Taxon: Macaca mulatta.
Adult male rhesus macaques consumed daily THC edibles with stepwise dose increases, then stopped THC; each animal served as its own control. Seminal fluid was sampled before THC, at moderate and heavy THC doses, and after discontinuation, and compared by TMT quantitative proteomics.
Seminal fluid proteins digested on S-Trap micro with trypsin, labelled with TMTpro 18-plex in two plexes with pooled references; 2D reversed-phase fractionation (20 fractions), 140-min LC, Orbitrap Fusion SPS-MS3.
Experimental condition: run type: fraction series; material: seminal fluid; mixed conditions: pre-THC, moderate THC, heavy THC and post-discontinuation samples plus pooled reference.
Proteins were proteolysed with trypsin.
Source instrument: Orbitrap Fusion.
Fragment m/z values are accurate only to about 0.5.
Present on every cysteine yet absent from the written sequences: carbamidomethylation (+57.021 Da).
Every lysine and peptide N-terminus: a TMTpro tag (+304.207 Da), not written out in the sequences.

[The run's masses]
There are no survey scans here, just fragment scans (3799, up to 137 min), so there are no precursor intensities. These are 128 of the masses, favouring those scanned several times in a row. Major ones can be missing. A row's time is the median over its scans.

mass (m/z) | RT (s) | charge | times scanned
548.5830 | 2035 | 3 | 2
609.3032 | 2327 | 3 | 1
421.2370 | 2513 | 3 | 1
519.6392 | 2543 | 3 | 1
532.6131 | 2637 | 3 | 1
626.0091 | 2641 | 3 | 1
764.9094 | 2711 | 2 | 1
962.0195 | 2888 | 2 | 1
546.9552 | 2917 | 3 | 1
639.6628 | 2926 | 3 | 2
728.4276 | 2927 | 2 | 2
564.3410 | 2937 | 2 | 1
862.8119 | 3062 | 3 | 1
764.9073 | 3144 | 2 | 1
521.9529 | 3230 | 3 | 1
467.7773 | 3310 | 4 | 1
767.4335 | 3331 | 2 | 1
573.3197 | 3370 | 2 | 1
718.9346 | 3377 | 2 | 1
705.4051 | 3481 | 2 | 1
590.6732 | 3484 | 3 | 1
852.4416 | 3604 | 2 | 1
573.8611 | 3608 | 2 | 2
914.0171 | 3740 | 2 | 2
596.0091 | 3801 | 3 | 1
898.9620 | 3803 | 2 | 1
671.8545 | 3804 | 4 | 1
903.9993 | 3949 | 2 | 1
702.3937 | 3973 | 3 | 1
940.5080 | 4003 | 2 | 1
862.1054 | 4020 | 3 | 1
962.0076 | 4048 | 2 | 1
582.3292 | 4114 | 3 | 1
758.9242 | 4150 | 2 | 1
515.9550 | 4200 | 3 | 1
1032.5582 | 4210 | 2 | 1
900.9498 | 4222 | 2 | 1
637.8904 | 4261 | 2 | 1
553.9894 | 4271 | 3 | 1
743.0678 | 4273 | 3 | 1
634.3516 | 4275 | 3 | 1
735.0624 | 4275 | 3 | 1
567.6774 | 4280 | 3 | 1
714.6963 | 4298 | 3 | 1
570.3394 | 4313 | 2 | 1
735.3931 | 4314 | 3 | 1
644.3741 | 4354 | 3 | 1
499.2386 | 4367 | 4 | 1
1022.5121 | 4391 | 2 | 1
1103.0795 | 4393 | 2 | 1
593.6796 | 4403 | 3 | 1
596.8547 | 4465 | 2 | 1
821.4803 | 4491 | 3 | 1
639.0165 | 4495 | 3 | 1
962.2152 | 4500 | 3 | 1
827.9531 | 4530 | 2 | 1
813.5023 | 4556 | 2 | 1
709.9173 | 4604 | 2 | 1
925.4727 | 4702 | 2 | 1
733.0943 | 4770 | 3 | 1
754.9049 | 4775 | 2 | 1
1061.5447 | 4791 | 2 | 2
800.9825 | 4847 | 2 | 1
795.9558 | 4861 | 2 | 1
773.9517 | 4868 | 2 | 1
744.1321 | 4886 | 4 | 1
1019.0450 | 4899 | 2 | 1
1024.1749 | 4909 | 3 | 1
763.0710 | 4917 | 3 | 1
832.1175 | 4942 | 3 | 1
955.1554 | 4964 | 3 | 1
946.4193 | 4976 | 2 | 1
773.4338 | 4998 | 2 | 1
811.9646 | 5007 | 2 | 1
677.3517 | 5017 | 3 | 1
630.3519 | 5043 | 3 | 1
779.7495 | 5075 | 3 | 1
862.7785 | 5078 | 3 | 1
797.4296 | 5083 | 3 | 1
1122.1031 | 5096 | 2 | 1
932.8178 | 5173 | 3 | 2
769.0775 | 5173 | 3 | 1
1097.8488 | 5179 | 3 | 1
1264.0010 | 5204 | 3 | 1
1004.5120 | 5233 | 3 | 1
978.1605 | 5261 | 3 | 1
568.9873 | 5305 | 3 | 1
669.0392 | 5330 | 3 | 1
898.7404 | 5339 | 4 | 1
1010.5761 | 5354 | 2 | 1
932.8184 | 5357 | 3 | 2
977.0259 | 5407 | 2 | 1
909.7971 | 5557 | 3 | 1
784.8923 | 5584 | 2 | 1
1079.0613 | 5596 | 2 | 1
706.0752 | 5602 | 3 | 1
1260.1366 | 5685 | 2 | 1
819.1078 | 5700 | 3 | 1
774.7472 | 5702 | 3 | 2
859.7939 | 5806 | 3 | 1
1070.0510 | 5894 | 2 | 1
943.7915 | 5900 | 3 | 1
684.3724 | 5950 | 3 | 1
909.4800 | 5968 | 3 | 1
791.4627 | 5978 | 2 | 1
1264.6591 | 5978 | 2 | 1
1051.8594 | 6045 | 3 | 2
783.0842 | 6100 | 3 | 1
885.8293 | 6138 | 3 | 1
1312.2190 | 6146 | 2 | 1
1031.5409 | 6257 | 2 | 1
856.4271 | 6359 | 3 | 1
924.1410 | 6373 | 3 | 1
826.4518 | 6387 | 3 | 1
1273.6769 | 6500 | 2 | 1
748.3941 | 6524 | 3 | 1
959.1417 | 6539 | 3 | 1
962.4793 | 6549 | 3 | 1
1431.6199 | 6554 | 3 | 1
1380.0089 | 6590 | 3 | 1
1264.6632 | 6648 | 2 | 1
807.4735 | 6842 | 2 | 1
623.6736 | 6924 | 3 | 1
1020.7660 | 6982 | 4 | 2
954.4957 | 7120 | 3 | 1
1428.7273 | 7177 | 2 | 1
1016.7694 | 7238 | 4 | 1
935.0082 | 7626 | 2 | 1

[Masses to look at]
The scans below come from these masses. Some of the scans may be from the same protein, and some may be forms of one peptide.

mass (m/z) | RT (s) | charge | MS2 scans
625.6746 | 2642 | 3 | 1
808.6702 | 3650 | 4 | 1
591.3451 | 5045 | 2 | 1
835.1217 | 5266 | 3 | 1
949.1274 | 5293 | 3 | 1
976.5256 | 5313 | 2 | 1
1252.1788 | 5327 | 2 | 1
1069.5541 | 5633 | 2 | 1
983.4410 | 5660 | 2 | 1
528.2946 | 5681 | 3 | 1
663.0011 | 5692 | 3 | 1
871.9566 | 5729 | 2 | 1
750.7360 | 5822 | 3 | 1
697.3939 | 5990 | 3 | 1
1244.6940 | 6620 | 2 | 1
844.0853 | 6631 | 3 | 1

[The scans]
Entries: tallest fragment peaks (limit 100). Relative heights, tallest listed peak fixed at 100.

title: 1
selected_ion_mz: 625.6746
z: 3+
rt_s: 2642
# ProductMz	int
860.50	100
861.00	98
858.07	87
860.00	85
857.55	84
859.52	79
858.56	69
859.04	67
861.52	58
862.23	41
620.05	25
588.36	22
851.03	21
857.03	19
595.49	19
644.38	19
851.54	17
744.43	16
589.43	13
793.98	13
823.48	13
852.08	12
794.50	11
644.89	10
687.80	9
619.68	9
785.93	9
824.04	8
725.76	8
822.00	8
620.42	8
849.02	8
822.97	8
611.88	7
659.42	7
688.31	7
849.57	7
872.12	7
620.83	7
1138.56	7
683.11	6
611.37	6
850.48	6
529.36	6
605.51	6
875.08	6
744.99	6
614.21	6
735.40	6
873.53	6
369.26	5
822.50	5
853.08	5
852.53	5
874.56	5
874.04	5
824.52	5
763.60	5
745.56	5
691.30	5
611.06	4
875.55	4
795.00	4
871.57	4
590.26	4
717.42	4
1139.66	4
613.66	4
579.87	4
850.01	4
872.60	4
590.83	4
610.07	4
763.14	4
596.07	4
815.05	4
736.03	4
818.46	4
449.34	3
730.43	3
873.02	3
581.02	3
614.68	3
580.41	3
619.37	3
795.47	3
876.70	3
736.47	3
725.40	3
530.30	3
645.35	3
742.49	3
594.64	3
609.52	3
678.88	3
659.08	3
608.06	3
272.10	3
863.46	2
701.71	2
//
Potential peptides:
1) KCCTESLVNR - 90%
Fragment matches: y(5) 588.36; prec-H2O+++ 620.05; b(5)++ 644.38; b(6)++ 687.80; y(6) 717.42; b(7)++ 744.43; b(8)++ 793.98; y(7) 818.46; b(9)++ 851.03; y(9) 1138.56; y(9) M+1 1139.66

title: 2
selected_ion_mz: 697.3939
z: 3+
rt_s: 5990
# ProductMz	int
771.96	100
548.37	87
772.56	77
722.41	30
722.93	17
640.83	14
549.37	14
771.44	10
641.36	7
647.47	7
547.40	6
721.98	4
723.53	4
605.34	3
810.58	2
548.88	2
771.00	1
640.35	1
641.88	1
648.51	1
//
Potential peptides:
1) FSALELDEAYVPK - 90%
Fragment matches: y(2) 548.37; b(8)++ 605.34; b(9)++ 640.83; y(3) 647.47; y(3) M+1 648.51; b(10)++ 722.41; b(11)++ 771.96

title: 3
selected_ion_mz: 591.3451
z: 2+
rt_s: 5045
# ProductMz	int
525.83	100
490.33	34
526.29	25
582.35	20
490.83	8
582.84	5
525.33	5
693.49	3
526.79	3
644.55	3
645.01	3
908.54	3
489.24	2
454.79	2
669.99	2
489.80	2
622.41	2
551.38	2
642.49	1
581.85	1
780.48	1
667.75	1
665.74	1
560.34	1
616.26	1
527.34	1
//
Potential peptides:
1) FVAASQAAL - 90%
Fragment matches: y(5) 489.24; prec-H2O++ 582.35; b(4) 693.49; b(5) 780.48; b(6) 908.54

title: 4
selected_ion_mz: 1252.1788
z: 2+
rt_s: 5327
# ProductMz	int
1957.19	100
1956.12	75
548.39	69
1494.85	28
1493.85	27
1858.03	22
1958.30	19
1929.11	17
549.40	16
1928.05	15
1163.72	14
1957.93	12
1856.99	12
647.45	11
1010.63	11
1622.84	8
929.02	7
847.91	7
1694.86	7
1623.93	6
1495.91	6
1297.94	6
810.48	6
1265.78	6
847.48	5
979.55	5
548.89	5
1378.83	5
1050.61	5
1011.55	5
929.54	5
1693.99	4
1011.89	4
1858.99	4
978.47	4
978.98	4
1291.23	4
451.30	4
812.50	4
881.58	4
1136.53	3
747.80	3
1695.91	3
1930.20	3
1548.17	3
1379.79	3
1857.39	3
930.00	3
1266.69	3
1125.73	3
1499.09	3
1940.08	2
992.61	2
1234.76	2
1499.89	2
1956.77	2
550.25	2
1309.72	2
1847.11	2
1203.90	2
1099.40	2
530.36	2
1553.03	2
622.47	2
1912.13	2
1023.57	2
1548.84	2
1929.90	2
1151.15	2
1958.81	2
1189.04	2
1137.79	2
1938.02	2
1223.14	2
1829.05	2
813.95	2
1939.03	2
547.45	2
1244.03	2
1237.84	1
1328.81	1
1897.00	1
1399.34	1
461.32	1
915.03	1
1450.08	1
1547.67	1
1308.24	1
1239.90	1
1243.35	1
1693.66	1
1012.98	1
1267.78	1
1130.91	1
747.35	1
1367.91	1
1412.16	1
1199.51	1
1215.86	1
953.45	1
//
Compared with scan 2, the neutral mass is about 413.18 Da heavier. Recurring here: scan 2's y(2) and y(3). Moved by the same mass, divided by the ion's charge: that scan's b(10)++ to 929.02 (b(13)++ here).
Potential peptides:
1) RPCFSALELDEAYVPK - 99%
Fragment matches: y(1) 451.30; y(2) 548.39; y(3) 647.45; y(4) 810.48; b(4)-H2O 847.48; y(5) 881.58; b(13)++ 929.02; y(6)-H2O 992.61; y(6) 1010.63; y(6) M+1 1011.55; y(7) 1125.73; b(7) 1136.53; b(8) 1265.78; b(8) M+1 1266.69; b(9) 1378.83; b(9) M+1 1379.79; b(10) 1493.85; b(10) M+1 1494.85; b(11) 1622.84; b(11) M+1 1623.93; b(12) 1693.99; b(13) 1856.99; y(14)-H2O or a(14) 1928.05; b(14) 1956.12

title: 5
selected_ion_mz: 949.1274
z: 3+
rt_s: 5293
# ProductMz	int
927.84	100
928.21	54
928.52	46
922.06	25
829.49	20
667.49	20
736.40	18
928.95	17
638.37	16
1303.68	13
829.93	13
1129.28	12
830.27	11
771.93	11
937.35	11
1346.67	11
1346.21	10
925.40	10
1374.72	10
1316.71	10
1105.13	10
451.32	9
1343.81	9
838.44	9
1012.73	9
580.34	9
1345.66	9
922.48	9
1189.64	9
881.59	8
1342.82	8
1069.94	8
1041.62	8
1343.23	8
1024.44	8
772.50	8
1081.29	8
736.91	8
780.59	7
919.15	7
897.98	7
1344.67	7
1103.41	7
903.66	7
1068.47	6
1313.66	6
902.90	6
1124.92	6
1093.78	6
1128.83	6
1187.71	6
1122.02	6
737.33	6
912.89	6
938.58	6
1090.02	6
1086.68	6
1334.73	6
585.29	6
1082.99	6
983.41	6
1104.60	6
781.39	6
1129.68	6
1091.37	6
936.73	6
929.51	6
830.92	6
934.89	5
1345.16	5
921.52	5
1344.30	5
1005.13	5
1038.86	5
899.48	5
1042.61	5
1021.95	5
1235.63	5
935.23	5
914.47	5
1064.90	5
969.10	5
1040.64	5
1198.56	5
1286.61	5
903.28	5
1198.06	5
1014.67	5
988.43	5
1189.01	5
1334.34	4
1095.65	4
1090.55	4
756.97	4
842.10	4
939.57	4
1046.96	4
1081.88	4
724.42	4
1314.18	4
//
Potential peptides:
1) AFN[Deamidated]AETFTFHADM[Oxidation]CTLSEK - 95%
Fragment matches: y(1) 451.32; y(2) 580.34; b(3) 638.37; y(3) 667.49; b(10)++ 736.40; b(11)++ 771.93; y(4) 780.59; b(12)++ 829.49; b(5) 838.44; y(5) 881.59; b(6)-H2O 921.52; b(6)-NH3 922.48; y(6) 1041.62; y(6) M+1 1042.61; b(7) 1086.68; b(16)++ 1090.02; b(8) 1187.71; b(18)++ 1198.06; y(18)++ 1235.63; y(8)-NH3 1286.61; y(8) 1303.68; b(9)-H2O 1316.71; b(9) 1334.73; y(9) 1374.72

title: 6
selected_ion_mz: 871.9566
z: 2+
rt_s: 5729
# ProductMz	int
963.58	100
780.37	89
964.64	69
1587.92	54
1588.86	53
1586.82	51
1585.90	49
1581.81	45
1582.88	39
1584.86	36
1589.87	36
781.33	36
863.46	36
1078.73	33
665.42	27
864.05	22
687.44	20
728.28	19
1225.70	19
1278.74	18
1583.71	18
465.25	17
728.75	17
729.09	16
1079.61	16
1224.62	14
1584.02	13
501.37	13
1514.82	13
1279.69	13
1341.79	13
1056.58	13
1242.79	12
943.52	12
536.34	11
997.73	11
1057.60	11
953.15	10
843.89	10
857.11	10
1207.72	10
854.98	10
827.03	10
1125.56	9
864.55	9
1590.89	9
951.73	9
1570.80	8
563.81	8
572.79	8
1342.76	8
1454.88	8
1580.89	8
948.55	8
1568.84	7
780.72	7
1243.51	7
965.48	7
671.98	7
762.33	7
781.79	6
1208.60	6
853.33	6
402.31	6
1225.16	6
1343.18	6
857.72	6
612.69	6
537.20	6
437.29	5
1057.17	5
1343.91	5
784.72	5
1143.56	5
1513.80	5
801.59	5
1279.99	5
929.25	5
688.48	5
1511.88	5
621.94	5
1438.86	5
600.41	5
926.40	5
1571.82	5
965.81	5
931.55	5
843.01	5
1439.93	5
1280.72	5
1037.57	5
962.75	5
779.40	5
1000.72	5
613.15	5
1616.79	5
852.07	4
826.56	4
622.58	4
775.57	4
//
Potential peptides:
1) CAEDYLSVVLNR - 99%
Fragment matches: y(3) 402.31; a(1) 437.29; b(1) 465.25; y(4) 501.37; b(2) 536.34; y(5) 600.41; b(3) 665.42; y(6) 687.44; y(6) M+1 688.48; b(4)-H2O 762.33; b(4) 780.37; b(5) 943.52; y(8) 963.58; y(8) M+1 964.64; b(6) 1056.58; y(9) 1078.73; y(9) M+1 1079.61; b(7)-H2O 1125.56; b(7) 1143.56; y(10) 1207.72; y(10) M+1 1208.60; b(8)-H2O 1224.62; y(11) 1278.74; y(11) M+1 1279.69; b(9) 1341.79; b(9) M+1 1342.76; b(10) 1454.88; b(11) 1568.84

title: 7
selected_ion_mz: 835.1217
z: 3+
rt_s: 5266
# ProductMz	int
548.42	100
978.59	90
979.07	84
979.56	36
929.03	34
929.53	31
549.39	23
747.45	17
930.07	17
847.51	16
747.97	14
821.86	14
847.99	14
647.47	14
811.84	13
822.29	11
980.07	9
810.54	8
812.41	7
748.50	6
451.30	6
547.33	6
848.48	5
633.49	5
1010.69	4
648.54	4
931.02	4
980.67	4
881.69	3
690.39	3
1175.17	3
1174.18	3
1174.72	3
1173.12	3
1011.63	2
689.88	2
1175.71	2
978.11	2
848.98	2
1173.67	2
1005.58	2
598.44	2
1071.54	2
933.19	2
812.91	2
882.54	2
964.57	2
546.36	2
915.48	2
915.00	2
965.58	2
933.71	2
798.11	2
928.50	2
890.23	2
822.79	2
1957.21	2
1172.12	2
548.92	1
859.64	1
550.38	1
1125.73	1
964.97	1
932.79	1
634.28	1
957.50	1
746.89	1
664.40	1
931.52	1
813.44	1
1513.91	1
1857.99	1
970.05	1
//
Same neutral mass as scan 4, at another charge. Recurring here: that scan's b(13)++, y(1), y(2), y(3), y(4), y(5) and y(6).
Potential peptides:
1) RPCFSALELDEAYVPK - 99%
Fragment matches: y(1) 451.30; y(2) 548.42; b(8)++ 633.49; y(3) 647.47; y(3) M+1 648.54; b(9)++ 689.88; b(10)++ 747.45; y(4) 810.54; b(11)++ 811.84; b(4)-H2O or b(12)++ 847.51; y(5) 881.69; y(5) M+1 882.54; b(13)++ 929.03; b(14)++ 978.59; b(6)-H2O 1005.58; y(6) 1010.69; y(6) M+1 1011.63

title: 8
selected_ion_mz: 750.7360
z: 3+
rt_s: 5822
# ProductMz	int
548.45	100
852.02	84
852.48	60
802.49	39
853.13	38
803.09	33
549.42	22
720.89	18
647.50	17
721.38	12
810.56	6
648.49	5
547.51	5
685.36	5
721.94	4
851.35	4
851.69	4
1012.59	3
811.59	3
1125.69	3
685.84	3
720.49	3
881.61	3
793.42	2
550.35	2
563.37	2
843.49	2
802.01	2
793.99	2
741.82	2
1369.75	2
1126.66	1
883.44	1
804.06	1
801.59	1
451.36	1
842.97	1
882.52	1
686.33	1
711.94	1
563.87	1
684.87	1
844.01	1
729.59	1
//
Relative to scan 2, the neutral mass is about 160.03 Da heavier. The peaks in common include that scan's y(2) and y(3). Shifted by that mass, divided by the ion's charge: that scan's b(8)++ to 685.36 (b(9)++ here), b(9)++ to 720.89 (b(10)++ here), b(10)++ to 802.49 (b(11)++ here), b(11)++ to 852.02 (b(12)++ here).
Potential peptides:
1) CFSALELDEAYVPK - 99%
Fragment matches: y(2) 548.45; y(2) M+1 549.42; y(3) 647.50; y(3) M+1 648.49; b(9)++ 685.36; b(10)++ 720.89; b(11)++ 802.49; y(4) 810.56; y(4) M+1 811.59; b(12)++ 852.02; y(5) 881.61; y(5) M+1 882.52; b(6) 1012.59; b(9) 1369.75

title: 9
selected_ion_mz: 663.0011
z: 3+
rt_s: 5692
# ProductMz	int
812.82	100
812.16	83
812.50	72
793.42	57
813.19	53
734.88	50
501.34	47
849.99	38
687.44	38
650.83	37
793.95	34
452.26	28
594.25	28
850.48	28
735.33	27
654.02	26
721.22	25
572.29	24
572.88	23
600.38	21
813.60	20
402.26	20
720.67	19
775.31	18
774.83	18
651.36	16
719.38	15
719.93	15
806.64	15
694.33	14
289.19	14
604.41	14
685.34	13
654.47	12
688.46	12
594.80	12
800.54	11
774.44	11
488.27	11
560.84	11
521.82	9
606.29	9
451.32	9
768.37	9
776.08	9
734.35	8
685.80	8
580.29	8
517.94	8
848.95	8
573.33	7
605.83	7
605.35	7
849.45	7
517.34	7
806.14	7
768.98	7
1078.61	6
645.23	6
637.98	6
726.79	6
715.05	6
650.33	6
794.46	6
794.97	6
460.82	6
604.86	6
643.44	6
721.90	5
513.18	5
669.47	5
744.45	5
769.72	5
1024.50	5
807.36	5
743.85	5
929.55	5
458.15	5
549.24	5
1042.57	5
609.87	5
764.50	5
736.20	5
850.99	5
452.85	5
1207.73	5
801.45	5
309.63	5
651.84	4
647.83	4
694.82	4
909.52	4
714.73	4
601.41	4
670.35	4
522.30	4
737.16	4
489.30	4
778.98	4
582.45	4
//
Relative to scan 6, the neutral mass is about 244.08 Da heavier. Shared peaks include scan 6's y(3), y(4), y(5), y(6), y(9) and y(10). Shifted by that mass: scan 6's b(3) to 909.52 (b(5) here), b(4) to 1024.50 (b(6) here).
Potential peptides:
1) M[Oxidation]PCAEDYLSVVLNR - 90%
Fragment matches: y(2) 289.19; y(3) 402.26; b(1) 452.26; y(4) 501.34; b(2) 549.24; b(7)++ 594.25; y(5) 600.38; y(5) M+1 601.41; y(10)++ 604.41; b(8)++ 650.83; b(9)-H2O++ 685.34; y(6) 687.44; y(6) M+1 688.46; b(9)++ 694.33; y(12)++ 719.93; b(10)-H2O++ 734.88; b(10)++ 743.85; y(13)++ 768.37; b(11)++ 793.42; y(7) 800.54; y(7) M+1 801.45; b(12)++ 849.99; b(5) 909.52; b(6) 1024.50; y(9) 1078.61; y(10) 1207.73

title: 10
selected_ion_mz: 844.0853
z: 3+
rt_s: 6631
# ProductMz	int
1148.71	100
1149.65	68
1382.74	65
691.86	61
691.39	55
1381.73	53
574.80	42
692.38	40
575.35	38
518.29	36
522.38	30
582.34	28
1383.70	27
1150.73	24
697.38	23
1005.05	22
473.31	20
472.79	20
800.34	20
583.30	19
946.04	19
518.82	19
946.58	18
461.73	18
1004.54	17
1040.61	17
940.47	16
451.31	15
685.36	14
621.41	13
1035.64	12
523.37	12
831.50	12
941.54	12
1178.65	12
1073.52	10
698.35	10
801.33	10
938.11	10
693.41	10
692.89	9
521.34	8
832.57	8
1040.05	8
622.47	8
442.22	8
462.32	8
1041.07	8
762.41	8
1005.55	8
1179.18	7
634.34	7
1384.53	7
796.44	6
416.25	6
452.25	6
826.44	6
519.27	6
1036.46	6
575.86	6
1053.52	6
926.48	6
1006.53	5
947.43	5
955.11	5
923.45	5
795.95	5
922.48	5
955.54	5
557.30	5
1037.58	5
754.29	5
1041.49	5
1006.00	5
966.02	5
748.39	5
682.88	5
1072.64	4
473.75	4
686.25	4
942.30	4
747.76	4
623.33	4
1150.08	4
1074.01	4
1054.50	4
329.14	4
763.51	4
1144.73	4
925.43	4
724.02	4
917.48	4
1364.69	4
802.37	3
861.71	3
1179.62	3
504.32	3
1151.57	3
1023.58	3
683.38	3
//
Potential peptides: unidentified

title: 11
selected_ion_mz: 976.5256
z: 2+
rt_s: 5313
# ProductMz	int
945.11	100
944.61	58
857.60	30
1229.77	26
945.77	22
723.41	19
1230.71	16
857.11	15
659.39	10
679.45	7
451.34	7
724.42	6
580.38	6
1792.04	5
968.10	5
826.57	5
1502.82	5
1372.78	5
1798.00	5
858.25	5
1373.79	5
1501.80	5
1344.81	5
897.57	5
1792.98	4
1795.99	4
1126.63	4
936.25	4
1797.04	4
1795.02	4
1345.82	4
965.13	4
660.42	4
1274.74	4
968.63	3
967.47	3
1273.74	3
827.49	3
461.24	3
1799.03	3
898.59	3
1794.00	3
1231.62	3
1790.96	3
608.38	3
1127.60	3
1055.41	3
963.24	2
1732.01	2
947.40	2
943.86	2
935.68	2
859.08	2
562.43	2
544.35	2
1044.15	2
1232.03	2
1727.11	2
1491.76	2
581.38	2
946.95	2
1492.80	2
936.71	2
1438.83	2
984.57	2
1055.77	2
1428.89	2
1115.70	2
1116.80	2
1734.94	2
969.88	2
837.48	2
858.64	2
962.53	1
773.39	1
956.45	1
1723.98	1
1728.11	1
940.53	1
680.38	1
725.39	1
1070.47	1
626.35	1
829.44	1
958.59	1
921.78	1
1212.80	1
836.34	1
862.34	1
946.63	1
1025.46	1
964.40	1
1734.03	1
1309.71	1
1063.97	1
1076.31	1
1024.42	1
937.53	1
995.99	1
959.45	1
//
Potential peptides:
1) GVM[Oxidation]DNFAAFVEK - 99%
Fragment matches: y(1) 451.34; b(2) 461.24; y(2)-H2O 562.43; b(3) 608.38; y(3) 679.45; y(3) M+1 680.38; b(4) 723.41; b(4) M+1 724.42; y(4) 826.57; y(4) M+1 827.49; y(5) 897.57; y(5) M+1 898.59; y(6) 968.63; b(8) 1126.63; b(8) M+1 1127.60; y(8) 1229.77; y(8) M+1 1230.71; b(9) 1273.74; b(10) 1372.78; b(10) M+1 1373.79; b(11) 1501.80; b(11) M+1 1502.82

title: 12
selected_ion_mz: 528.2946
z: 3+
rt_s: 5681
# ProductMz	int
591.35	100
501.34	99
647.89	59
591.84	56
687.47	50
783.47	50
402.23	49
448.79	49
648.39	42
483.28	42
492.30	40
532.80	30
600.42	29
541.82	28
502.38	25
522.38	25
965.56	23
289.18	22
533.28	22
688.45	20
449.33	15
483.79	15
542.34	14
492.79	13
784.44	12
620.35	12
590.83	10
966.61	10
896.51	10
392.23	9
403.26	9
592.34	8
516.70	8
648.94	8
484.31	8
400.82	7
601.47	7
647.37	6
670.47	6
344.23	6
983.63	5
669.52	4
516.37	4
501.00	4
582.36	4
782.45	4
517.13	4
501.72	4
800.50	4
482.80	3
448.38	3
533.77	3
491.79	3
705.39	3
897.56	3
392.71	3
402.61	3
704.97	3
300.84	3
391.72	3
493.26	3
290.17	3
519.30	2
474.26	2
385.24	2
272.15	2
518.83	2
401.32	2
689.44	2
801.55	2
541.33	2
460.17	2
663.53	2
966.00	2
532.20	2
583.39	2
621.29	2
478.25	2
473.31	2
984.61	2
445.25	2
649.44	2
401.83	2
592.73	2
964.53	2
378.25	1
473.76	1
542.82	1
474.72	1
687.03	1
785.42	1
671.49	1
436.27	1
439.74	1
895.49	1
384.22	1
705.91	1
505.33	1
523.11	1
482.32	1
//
Relative to scan 6, this peptide measures about 160.04 Da lighter. The peaks in common include scan 6's y(3), y(4), y(5) and y(6). Moved by the same mass: scan 6's b(4) to 620.35 (b(3) here), b(5) to 783.47 (b(4) here), b(6) to 896.51 (b(5) here), b(7) to 983.63 (b(6) here).
Potential peptides:
1) AEDYLSVVLNR - 99%
Fragment matches: y(2)-NH3 272.15; y(2) 289.18; y(5)++ 300.84; y(6)++ 344.23; y(3)-NH3 385.24; y(7)++ 400.82; y(3) 402.23; b(5)++ 448.79; y(4)-H2O or b(6)-H2O++ 483.28; b(6)++ 492.30; y(4) 501.34; prec-H2O+++ 522.38; b(7)-H2O++ 532.80; b(7)++ 541.82; b(8)++ 591.35; y(5) 600.42; y(5) M+1 601.47; b(3) 620.35; b(3) M+1 621.29; b(9)++ 647.89; y(6) 687.47; y(6) M+1 688.45; b(10)++ 704.97; b(4) 783.47; b(4) M+1 784.44; y(7) 800.50; y(7) M+1 801.55; b(5) 896.51; b(5) M+1 897.56; b(6)-H2O 965.56; b(6) 983.63; b(6) M+1 984.61

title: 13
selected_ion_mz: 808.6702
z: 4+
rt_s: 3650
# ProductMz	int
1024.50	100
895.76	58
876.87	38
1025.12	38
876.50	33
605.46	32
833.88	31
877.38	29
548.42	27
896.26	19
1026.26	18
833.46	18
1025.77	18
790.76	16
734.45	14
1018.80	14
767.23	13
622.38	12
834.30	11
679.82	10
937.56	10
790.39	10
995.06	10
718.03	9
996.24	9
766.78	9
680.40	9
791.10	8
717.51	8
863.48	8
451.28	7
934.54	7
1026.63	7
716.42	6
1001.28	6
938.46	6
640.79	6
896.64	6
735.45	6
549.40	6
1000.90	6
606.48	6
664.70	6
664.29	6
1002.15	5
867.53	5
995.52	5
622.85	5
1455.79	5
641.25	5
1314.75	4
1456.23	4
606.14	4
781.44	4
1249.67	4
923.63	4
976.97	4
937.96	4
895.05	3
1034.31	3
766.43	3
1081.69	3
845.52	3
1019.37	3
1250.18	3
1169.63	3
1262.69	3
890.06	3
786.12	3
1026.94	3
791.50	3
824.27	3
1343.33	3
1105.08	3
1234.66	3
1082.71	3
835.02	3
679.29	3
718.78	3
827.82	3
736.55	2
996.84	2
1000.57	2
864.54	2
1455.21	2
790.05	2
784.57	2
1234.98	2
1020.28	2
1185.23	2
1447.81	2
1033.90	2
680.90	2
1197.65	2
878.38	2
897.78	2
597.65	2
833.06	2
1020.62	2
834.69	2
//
Potential peptides:
1) CCKADDKEACFAEEGPK - 99%
Fragment matches: y(1) 451.28; y(2) 548.42; y(2) M+1 549.40; y(3) 605.46; b(5)++ 622.38; b(6)++ 679.82; y(4)-H2O 716.42; y(4)-NH3 717.51; b(10)+++ 718.03; y(4) 734.45; y(4) M+1 735.45; b(11)+++ 766.78; b(12)+++ 790.76; b(13)+++ 833.88; y(5)-H2O 845.52; y(5) 863.48; y(5) M+1 864.54; b(14)+++ 876.87; b(15)+++ 895.76; b(7)++ 896.26; y(6) 934.54; y(11)++ 937.56; y(12)++ 995.06; y(7) 1081.69; y(7) M+1 1082.71

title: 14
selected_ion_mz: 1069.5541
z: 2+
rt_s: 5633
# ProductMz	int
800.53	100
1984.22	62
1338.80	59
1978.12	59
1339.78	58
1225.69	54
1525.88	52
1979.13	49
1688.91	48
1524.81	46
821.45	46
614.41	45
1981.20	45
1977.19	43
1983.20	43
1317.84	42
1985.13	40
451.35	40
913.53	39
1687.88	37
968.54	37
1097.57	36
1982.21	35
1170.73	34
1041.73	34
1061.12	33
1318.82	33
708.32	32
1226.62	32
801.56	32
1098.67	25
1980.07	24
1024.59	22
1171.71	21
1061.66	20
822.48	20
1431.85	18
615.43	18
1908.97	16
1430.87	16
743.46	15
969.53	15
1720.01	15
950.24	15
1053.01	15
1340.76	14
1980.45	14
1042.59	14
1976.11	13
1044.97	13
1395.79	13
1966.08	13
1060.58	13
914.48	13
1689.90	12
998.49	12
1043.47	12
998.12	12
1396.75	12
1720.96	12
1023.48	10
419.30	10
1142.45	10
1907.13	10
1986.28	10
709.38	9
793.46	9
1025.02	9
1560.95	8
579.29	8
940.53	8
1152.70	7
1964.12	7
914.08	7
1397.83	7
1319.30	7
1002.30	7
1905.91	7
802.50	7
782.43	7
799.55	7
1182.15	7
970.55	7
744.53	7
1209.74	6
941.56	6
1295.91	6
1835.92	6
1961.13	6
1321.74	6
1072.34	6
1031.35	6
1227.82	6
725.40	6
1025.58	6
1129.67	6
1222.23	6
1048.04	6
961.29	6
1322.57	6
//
Potential peptides:
1) NCELFEQLGEYK - 99%
Fragment matches: b(1) 419.30; y(1) 451.35; b(2) 579.29; y(2) 614.41; y(2) M+1 615.43; b(3) 708.32; b(3) M+1 709.38; y(3)-H2O 725.40; y(3) 743.46; y(3) M+1 744.53; y(4)-H2O 782.43; a(4) 793.46; y(4) 800.53; y(4) M+1 801.56; b(4) 821.45; b(4) M+1 822.48; y(5) 913.53; a(5) 940.53; b(5) 968.54; b(5) M+1 969.53; y(6)-NH3 1024.59; y(6) 1041.73; y(6) M+1 1042.59; prec-H2O++ 1060.58; b(6) 1097.57; b(6) M+1 1098.67; y(7)-H2O 1152.70; y(7) 1170.73; y(7) M+1 1171.71; b(7) 1225.69; b(7) M+1 1226.62; y(8) 1317.84; y(8) M+1 1318.82; b(8)-NH3 1321.74; b(8)-NH3 M+1 1322.57; b(8) 1338.80; b(8) M+1 1339.78; b(9) 1395.79; b(9) M+1 1396.75; y(9) 1430.87; b(10) 1524.81; b(10) M+1 1525.88; b(11) 1687.88; b(11) M+1 1688.91; y(11) 1720.01; y(11) M+1 1720.96

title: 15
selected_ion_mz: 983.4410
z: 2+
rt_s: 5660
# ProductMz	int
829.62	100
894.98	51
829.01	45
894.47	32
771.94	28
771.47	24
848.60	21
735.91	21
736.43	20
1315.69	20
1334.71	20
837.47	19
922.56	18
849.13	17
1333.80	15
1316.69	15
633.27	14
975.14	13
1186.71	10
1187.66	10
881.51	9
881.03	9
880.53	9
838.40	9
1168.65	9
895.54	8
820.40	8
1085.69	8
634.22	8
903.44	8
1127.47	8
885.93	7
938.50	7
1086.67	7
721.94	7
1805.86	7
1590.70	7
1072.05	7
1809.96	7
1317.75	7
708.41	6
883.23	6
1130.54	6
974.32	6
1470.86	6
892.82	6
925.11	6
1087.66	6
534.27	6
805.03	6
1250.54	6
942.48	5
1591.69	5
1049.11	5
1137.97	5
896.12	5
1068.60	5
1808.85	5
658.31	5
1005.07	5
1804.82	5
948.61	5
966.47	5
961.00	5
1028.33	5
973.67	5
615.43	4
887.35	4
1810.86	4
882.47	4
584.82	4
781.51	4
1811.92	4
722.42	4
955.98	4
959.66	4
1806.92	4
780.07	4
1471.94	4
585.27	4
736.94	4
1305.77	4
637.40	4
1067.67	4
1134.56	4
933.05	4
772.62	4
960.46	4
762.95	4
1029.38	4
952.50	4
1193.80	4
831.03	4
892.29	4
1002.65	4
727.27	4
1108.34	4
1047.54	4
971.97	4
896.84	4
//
Compared with scan 5, the neutral mass is about 879.49 Da lighter. Recurring here: scan 5's b(10)++, b(11)++ and b(12)++.
Potential peptides:
1) AFNAETFTFHADMC - 99%
Fragment matches: y(5) 633.27; b(3) 637.40; b(4) 708.41; b(10)++ 735.91; b(11)++ 771.47; b(5)-NH3 820.40; b(12)++ 829.01; b(5) 837.47; b(5) M+1 838.40; y(7) 881.51; y(7) M+1 882.47; b(13)++ 894.47; b(6) 938.50; y(8) 1028.33; y(8) M+1 1029.38; b(7)-H2O 1067.67; b(7)-NH3 1068.60; b(7) 1085.69; b(8)-H2O 1168.65; b(8) 1186.71; b(9)-H2O 1315.69; b(9) 1333.80; b(10) 1470.86; b(10) M+1 1471.94; y(13) 1590.70; y(13) M+1 1591.69

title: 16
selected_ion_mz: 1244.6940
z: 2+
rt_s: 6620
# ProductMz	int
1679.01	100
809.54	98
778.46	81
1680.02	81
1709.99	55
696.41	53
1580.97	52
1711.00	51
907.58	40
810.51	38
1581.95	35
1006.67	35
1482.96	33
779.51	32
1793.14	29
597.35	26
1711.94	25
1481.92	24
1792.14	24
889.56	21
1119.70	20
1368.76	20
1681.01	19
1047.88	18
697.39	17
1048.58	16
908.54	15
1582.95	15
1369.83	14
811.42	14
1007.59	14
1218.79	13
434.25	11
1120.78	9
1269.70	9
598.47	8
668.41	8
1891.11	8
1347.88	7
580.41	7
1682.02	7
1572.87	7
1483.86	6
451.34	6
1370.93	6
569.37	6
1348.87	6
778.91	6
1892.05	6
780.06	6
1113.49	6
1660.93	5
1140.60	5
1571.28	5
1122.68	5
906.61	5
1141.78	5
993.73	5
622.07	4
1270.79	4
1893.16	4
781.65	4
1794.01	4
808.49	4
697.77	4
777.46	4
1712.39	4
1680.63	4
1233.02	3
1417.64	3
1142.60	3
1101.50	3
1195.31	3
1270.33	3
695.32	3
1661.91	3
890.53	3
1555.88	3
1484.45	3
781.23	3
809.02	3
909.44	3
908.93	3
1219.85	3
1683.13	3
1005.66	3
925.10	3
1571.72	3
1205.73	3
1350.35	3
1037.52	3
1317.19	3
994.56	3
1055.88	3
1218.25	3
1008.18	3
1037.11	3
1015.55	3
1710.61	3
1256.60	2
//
Potential peptides: unidentified

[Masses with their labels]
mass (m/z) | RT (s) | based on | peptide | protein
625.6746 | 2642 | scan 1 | KCCTESLVNR | ALB
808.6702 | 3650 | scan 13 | CCKADDKEACFAEEGPK | ALB
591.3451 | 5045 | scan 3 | FVAASQAAL | ALB
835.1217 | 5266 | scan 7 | RPCFSALELDEAYVPK | ALB
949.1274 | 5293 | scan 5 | AFN[Deamidated]AETFTFHADM[Oxidation]CTLSEK | ALB
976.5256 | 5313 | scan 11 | GVM[Oxidation]DNFAAFVEK | ALB
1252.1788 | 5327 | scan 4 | RPCFSALELDEAYVPK | ALB
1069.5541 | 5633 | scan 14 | NCELFEQLGEYK | ALB
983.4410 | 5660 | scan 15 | AFNAETFTFHADMC | ALB
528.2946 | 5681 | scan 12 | AEDYLSVVLNR | ALB
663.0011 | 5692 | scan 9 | M[Oxidation]PCAEDYLSVVLNR | ALB
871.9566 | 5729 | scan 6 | CAEDYLSVVLNR | ALB
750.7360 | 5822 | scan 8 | CFSALELDEAYVPK | ALB
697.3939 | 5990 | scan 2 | FSALELDEAYVPK | ALB
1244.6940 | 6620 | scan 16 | unknown | -
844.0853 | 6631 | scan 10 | unknown | -

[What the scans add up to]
- Scans 1, 2, 3, 4, 5, 6, 7, 8, 9, 11, 12, 13, 14 and 15: 13 peptides of Albumin (ALB, Q28522). These scans cover residues 407-418, 462-475, 491-535 and 562-599 of its 600 residues.